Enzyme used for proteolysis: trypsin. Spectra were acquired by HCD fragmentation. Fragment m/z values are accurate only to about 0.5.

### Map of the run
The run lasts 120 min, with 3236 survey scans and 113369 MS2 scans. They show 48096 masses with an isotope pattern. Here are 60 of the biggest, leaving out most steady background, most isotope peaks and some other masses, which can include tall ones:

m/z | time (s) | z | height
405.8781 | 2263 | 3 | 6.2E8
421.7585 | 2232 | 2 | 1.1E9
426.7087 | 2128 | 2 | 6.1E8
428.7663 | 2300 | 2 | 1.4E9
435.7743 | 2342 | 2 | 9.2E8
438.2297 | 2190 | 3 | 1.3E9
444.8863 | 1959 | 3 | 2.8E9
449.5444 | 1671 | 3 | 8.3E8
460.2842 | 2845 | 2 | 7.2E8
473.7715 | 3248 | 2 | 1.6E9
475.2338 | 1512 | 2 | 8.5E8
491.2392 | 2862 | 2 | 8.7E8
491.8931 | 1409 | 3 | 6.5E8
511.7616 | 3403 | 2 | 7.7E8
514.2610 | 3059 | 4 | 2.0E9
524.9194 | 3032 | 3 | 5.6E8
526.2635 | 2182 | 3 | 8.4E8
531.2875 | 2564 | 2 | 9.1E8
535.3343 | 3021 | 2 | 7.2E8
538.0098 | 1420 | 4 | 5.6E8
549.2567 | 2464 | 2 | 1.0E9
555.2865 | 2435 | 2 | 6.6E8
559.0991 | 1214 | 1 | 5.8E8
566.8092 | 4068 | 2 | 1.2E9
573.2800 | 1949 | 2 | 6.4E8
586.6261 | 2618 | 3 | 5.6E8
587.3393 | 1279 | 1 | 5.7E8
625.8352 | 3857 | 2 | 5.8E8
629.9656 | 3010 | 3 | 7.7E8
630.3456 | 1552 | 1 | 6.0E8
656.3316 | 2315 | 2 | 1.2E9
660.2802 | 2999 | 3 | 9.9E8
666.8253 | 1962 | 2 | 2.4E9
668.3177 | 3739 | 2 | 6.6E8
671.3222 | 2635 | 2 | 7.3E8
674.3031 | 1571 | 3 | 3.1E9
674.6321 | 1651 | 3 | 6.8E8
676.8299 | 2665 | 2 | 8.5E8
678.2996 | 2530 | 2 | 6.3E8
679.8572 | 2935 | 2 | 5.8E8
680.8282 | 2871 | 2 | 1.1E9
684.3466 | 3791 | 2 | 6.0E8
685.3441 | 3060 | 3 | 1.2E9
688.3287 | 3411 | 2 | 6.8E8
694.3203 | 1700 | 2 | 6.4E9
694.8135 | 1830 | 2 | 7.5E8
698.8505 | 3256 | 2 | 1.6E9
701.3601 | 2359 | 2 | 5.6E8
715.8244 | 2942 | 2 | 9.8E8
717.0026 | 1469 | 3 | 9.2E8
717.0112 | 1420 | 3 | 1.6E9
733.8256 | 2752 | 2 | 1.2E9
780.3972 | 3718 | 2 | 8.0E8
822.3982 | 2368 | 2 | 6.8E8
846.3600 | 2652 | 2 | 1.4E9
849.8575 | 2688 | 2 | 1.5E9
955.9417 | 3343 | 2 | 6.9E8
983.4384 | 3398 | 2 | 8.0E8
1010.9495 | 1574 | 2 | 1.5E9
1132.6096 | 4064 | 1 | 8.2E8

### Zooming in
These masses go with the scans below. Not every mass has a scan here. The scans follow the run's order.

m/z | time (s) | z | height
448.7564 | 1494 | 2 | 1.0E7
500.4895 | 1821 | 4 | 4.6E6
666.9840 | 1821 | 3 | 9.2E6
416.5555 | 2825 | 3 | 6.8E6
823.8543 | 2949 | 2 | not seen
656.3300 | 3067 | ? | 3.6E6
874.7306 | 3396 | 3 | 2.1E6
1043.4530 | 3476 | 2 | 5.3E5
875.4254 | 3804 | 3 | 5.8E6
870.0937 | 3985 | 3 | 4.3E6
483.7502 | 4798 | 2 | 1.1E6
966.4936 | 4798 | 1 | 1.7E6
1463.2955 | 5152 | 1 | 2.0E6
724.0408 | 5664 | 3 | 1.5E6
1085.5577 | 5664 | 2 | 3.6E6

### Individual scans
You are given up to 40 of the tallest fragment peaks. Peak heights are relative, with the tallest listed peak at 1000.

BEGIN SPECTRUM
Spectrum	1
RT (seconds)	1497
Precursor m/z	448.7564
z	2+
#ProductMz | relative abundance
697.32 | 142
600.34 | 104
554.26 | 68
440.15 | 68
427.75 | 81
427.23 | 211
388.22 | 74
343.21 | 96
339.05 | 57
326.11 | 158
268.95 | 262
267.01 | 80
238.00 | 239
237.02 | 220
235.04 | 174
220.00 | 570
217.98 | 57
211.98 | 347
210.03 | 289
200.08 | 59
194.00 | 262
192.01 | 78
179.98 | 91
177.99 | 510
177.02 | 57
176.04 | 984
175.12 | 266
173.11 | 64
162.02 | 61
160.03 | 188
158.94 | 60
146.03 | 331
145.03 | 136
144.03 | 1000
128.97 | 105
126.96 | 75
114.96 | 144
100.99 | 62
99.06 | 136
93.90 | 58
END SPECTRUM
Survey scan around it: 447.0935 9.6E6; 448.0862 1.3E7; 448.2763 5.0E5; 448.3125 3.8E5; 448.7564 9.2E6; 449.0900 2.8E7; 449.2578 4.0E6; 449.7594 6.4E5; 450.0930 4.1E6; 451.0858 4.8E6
Fragment matches: 175.12 y1 +R; 343.21 y3 +PA; 600.34 y6 +SGI; 697.32 y7 +P; 200.08 b1 +(+43.01)-R; 554.26 b5; 326.11 y3-NH3 or b6^2+
Candidate: (+43.01)-RPSGIPAR
Reliability: fair
Could also be: n/a

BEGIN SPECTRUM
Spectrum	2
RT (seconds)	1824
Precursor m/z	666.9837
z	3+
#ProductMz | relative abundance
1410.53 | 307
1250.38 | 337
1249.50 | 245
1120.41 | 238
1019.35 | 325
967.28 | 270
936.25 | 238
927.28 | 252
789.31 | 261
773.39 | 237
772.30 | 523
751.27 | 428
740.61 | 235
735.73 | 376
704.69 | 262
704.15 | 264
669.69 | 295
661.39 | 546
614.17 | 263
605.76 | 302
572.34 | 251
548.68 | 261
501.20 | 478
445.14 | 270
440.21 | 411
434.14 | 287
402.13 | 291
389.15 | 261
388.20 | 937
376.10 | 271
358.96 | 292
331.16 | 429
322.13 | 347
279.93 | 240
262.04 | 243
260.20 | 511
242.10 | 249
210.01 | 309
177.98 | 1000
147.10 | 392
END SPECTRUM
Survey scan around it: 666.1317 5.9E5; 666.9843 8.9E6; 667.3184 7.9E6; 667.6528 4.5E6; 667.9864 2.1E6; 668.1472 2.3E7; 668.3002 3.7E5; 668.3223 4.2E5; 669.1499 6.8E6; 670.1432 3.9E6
Fragment matches: 147.10 y1 +K; 260.20 y2 +L; 331.16 y3 +A; 388.20 y4 +G; 501.20 y5 +I; 661.39 y6 +C(+57.02); 789.31 y7 +Q; 1019.35 y9 +DD; 1120.41 y10 +T; 1249.50 y11 +E; 936.25 y16^2+; 376.10 b6^2+; 440.21 b7^2+ +E; 605.76 b10^2+ +TDD; 669.69 b11^2+ +Q; 242.10 y2-H2O; 572.34 b5-H2O; 740.61 b12-H2O^2+; 389.15 y4 isotope
Candidate: KPLNHC(+57.02)ETDDQC(+57.02)IGALK
Reliability: firm
Could also be: n/a

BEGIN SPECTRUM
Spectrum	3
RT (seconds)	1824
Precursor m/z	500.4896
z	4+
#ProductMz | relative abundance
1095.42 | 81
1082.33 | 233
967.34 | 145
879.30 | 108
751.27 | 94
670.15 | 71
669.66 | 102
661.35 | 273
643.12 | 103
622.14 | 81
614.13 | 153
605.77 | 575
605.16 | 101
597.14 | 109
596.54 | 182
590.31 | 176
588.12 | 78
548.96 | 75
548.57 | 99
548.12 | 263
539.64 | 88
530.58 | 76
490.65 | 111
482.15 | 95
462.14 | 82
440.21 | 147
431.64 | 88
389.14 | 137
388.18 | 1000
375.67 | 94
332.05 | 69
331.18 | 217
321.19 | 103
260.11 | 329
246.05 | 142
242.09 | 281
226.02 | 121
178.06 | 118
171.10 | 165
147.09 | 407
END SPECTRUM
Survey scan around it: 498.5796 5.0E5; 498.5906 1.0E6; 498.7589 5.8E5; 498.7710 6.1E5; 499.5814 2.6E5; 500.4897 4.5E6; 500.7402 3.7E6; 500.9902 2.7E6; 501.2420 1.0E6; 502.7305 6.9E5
The same neutral mass as scan 2, at another charge and at about the same time. Recurring here: scan 2's b7^2+, b10^2+, b11^2+, y1, y2, y3, y4 and y6.
Fragment matches: 147.09 y1 +K; 260.11 y2 +L; 331.18 y3 +A; 388.18 y4 +G; 661.35 y6 +C(+57.02)I; 226.02 b2 +KP; 590.31 b5 +LNH; 375.67 b6^2+ +C(+57.02); 879.30 b7 +E; 440.21 b7^2+; 490.65 b8^2+ +T; 1095.42 b9 +D; 548.12 b9^2+; 605.77 b10^2+ +D; 669.66 b11^2+ +Q; 242.09 y2-H2O; 321.19 b3-H2O; 482.15 b8-NH3^2+ or b8-H2O^2+; 539.64 b9-NH3^2+ or b9-H2O^2+; 389.14 y4 isotope
Candidate: KPLNHC(+57.02)ETDDQC(+57.02)IGALK
Reliability: firm
Could also be: n/a

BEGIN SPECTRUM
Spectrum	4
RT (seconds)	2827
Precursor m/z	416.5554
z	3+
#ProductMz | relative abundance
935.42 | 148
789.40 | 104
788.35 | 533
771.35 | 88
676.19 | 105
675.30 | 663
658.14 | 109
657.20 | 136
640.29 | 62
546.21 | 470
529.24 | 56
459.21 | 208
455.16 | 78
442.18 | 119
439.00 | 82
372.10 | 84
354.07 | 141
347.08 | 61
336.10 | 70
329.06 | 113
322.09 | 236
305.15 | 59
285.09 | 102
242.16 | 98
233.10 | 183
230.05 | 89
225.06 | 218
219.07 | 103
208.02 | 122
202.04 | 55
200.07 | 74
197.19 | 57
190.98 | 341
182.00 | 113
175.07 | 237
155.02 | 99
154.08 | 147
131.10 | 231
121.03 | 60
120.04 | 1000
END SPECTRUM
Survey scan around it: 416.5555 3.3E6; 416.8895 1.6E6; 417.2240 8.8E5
Fragment matches: 175.07 y1 +R; 322.09 y2 +F; 459.21 y3 +H; 230.05 y3^2+; 546.21 y4 +S; 675.30 y5 +E; 788.35 y6 +I; 935.42 y7 +F; 336.10 y8^3+ +A; 242.16 b2 +LQ; 305.15 y2-NH3; 529.24 y4-NH3; 225.06 b2-NH3; 285.09 a3; 442.18 b4-H2O or y3-NH3; 771.35 b7-H2O or y6-NH3; 120.04 imm. F; 676.19 y5 isotope
Candidate: LQAFIESHFR
Reliability: firm
Could also be: n/a

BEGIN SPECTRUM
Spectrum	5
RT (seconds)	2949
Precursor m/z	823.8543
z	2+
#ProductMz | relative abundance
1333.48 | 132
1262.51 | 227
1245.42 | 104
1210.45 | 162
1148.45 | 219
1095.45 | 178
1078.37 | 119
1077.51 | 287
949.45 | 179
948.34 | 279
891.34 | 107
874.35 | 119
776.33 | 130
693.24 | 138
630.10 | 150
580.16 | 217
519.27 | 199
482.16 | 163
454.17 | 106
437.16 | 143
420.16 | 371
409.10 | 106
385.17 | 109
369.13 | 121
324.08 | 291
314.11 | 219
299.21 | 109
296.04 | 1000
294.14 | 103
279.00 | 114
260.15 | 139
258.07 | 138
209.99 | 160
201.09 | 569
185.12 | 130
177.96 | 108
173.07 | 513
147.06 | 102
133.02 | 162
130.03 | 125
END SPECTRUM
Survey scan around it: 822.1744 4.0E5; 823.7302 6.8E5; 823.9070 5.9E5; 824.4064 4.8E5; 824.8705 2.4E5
Fragment matches: 147.06 y1 +K; 294.14 y2 +F; 580.16 y5 +GND; 693.24 y6 +I; 1095.45 y10; 1210.45 y11 +D; 324.08 b2 +C(+57.02)Y; 437.16 b3 +I; 130.03 y1-NH3; 1077.51 y10-H2O; 420.16 b3-NH3; 133.02 a1; 296.04 a2; 409.10 a3 or y3; 1078.37 y10-H2O isotope
Candidate: C(+57.02)YIDGSEEIGNDFK
Reliability: firm
Could also be: n/a

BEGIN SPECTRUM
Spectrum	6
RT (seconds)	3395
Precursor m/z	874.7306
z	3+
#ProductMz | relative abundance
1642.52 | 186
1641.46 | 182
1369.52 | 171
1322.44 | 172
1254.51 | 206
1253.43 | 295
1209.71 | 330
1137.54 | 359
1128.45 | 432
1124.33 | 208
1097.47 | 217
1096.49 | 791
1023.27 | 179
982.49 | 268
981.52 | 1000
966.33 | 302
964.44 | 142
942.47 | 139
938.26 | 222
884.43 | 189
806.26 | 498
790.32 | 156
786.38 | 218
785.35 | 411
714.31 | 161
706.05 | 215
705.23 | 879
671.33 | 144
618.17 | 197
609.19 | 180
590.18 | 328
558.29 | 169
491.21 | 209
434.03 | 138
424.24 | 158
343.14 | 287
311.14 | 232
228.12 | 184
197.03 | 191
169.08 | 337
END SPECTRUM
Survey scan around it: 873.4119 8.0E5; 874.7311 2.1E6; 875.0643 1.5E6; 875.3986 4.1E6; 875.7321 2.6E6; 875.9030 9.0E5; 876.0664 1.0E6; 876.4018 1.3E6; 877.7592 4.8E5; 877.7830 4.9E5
Fragment matches: 343.14 y3 +PVK; 558.29 y5 +TN; 671.33 y6 +I; 785.35 y7 +N; 884.43 y8 +V; 981.52 y9 +P; 491.21 y9^2+; 1096.49 y10 +D; 1209.71 y11 +L; 1369.52 y12 +C(+57.02); 590.18 b4; 705.23 b5 +D; 806.26 b6 +T; 966.33 b7 +C(+57.02); 1023.27 b8 +G; 1124.33 b9 +T; 1253.43 b10 +E; 1641.46 b13 +C(+57.02)LD; 228.12 y2-H2O; 964.44 y9-NH3; 938.26 a7; 706.05 b5 isotope; 786.38 y7 isotope; 982.49 y9 isotope; 1097.47 y10 isotope; 1254.51 b10 isotope; 1642.52 b13 isotope
Candidate: RC(+57.02)C(+57.02)LDTC(+57.02)GTEC(+57.02)LDPVNITNPVK
Reliability: firm
Could also be: n/a

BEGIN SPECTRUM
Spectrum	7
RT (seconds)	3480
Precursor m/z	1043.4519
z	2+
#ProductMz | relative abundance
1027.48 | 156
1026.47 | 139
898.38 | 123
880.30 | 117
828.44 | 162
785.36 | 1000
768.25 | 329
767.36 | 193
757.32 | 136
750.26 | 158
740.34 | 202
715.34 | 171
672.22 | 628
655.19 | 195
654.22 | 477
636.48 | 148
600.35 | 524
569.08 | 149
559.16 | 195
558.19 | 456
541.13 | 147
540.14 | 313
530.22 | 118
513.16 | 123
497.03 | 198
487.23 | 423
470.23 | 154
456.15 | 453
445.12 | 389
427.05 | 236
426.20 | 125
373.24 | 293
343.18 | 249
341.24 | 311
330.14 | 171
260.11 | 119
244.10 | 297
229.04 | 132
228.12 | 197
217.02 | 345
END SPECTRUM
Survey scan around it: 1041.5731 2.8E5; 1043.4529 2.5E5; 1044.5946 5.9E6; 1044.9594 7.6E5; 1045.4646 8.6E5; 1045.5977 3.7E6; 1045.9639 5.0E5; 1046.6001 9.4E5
Fragment matches: none made
Candidate: unassigned

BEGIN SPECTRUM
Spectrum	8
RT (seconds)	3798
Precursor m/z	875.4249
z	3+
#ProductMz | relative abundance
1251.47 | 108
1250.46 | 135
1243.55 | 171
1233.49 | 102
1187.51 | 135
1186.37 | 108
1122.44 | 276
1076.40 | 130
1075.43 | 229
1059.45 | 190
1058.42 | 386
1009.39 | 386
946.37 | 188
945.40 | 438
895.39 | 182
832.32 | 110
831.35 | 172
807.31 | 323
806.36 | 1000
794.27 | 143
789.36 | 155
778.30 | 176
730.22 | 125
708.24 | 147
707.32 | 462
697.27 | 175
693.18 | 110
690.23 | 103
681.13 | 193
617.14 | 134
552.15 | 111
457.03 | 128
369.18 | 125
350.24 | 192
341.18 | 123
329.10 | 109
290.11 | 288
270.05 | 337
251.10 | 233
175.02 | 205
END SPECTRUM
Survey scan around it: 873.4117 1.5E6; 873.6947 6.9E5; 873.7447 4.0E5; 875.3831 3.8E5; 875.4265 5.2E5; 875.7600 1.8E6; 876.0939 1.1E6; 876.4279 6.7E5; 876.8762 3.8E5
Fragment matches: 175.02 y1 +R; 290.11 y2 +D; 552.15 y4 +M(+15.99)D; 681.13 y5 +E; 341.18 y5^2+; 794.27 y6 +L; 895.39 y7 +T; 1009.39 y8 +N; 1122.44 y9 +L; 1250.46 y10 +Q; 1187.51 y21^2+; 251.10 b2 +LH; 350.24 b3 +V; 707.32 b6 +NNE; 806.36 b7 +V; 1075.43 b10 +PGD; 1233.49 y10-NH3; 690.23 b6-NH3; 789.36 b7-NH3; 1058.42 b10-NH3; 1243.55 b12-H2O; 708.24 b6 isotope; 807.31 b7 isotope; 1059.45 b10-NH3 isotope; 1076.40 b10 isotope; 1251.47 y10 isotope
Candidate: LHVNNEVPGDVSLQLNTLEM(+15.99)DDR
Reliability: firm
Could also be: n/a

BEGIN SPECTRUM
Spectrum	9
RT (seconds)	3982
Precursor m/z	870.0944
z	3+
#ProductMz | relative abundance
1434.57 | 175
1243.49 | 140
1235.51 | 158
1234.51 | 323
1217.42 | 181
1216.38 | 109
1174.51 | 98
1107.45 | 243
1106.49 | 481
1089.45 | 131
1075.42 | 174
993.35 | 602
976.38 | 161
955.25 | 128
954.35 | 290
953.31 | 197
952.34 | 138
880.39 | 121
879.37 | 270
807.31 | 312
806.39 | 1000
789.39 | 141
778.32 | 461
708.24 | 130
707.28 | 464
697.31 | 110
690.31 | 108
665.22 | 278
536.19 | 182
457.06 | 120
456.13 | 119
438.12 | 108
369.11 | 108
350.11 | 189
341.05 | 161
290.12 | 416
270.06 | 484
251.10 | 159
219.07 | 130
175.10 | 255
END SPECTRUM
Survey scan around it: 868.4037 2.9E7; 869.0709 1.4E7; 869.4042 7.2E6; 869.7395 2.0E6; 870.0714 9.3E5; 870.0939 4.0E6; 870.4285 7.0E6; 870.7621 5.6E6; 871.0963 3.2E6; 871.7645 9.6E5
Compared with scan 8, this peptide measures about 15.99 Da lighter. The peaks in common include that scan's b2, b3, b6, b7, b10, y1 and y2. Shifted by that mass: scan 8's y4 to 536.19, y5 to 665.22, y6 to 778.32, y7 to 879.37, y8 to 993.35.
Fragment matches: 175.10 y1 +R; 290.12 y2 +D; 536.19 y4 +MD; 665.22 y5 +E; 778.32 y6 +L; 879.37 y7 +T; 993.35 y8 +N; 1106.49 y9 +L; 1234.51 y10 +Q; 1434.57 y12 +SL; 251.10 b2 +LH; 350.11 b3 +V; 707.28 b6 +NNE; 806.39 b7 +V; 1075.42 b10 +PGD; 1174.51 b11 +V; 976.38 y8-NH3; 1089.45 y9-NH3; 690.31 b6-NH3; 789.39 b7-NH3; 1243.49 b12-H2O; 1217.42 b22^2+ or y10-NH3; 708.24 b6 isotope; 807.31 b7 isotope; 880.39 y7 isotope; 1107.45 y9 isotope; 1235.51 y10 isotope
Candidate: LHVNNEVPGDVSLQLNTLEMDDR
Reliability: firm
Could also be: n/a

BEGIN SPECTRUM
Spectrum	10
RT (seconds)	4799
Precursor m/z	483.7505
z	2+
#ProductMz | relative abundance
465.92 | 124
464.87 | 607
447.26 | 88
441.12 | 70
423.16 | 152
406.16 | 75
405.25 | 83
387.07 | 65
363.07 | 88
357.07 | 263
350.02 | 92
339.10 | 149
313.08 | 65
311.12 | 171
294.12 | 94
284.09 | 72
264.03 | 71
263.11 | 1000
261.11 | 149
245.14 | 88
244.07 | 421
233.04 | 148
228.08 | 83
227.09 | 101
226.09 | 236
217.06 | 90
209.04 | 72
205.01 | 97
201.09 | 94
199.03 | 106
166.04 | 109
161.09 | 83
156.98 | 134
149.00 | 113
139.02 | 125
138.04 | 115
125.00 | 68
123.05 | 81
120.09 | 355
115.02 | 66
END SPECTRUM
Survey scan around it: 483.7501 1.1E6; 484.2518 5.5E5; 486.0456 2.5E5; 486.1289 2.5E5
Fragment matches: 166.04 y1 +F; 263.11 y2 +P; 350.02 y3 +S; 244.07 b2 +EN; 357.07 b3 +I; 226.09 b2-H2O; 339.10 b3-H2O; 120.09 imm. F
Candidate: ENIFLSPF
Reliability: firm
Could also be: n/a

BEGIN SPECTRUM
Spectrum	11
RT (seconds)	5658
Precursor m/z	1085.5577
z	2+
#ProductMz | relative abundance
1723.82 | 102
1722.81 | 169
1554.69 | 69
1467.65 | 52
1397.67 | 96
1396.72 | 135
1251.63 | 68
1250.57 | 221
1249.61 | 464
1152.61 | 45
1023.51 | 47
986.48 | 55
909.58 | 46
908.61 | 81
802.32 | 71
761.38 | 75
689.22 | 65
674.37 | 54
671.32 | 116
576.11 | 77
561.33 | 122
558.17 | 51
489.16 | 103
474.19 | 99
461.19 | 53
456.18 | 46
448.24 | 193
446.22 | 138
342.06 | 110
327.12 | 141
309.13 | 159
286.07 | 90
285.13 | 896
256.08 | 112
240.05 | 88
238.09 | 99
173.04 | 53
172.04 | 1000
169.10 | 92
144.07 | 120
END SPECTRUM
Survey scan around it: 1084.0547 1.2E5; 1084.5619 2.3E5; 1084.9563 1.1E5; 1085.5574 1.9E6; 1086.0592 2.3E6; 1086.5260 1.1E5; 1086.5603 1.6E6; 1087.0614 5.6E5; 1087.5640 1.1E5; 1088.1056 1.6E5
Fragment matches: 561.33 y5; 674.37 y6 +I; 761.38 y7 +S; 908.61 y8 +F; 1023.51 y9 +D; 1152.61 y10 +E; 1249.61 y11 +P; 1396.72 y12 +F; 1467.65 y13 +A; 1554.69 y14 +S; 172.04 b1 +(+43.01)-Q; 285.13 b2 +L; 144.07 a1; 448.24 y4 or b3; 1722.81 b15 or y16; 909.58 y8 isotope; 1250.57 y11 isotope; 1397.67 y12 isotope
Candidate: (+43.01)-QLYPASAFPEDFSILTTVK
Reliability: good
Could also be: n/a

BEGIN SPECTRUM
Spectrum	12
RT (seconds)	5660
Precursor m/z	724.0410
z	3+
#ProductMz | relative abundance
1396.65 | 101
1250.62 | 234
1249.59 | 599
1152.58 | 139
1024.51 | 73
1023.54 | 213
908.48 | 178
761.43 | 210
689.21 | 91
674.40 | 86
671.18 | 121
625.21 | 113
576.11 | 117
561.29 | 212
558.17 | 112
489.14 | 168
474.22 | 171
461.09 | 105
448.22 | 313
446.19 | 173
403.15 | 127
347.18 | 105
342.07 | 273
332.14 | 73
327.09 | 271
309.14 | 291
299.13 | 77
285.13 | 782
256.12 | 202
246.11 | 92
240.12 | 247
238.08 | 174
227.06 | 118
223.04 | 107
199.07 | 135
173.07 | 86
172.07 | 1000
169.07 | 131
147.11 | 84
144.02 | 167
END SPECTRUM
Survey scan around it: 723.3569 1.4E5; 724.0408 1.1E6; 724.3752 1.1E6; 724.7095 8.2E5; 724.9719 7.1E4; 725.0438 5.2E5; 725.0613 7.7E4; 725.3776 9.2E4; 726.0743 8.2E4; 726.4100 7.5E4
The same neutral mass as scan 11, in a different charge state and at about the same time. The peaks in common include that scan's y5, y6, y7, y8, y9, y10, y11 and y12.
Fragment matches: 147.11 y1 +K; 246.11 y2 +V; 347.18 y3 +T; 561.29 y5 +LT; 674.40 y6 +I; 761.43 y7 +S; 908.48 y8 +F; 1023.54 y9 +D; 1152.58 y10 +E; 1249.59 y11 +P; 625.21 y11^2+; 1396.65 y12 +F; 172.07 b1 +(+43.01)-Q; 285.13 b2 +L; 144.02 a1; 448.22 y4 or b3; 1024.51 y9 isotope; 1250.62 y11 isotope
Candidate: (+43.01)-QLYPASAFPEDFSILTTVK
Reliability: good
Could also be: n/a

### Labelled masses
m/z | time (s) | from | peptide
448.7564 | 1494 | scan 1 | (+43.01)-RPSGIPAR (uncertain)
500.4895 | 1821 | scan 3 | KPLNHC(+57.02)ETDDQC(+57.02)IGALK
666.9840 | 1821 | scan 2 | KPLNHC(+57.02)ETDDQC(+57.02)IGALK
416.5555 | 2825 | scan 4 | LQAFIESHFR
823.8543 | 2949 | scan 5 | C(+57.02)YIDGSEEIGNDFK
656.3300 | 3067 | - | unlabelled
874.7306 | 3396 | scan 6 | RC(+57.02)C(+57.02)LDTC(+57.02)GTEC(+57.02)LDPVNITNPVK
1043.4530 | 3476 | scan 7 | unlabelled
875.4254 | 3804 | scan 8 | LHVNNEVPGDVSLQLNTLEM(+15.99)DDR
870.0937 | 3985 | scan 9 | LHVNNEVPGDVSLQLNTLEMDDR
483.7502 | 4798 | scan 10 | ENIFLSPF
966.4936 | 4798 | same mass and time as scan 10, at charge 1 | ENIFLSPF
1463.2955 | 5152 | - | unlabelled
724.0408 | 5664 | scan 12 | (+43.01)-QLYPASAFPEDFSILTTVK
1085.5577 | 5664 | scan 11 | (+43.01)-QLYPASAFPEDFSILTTVK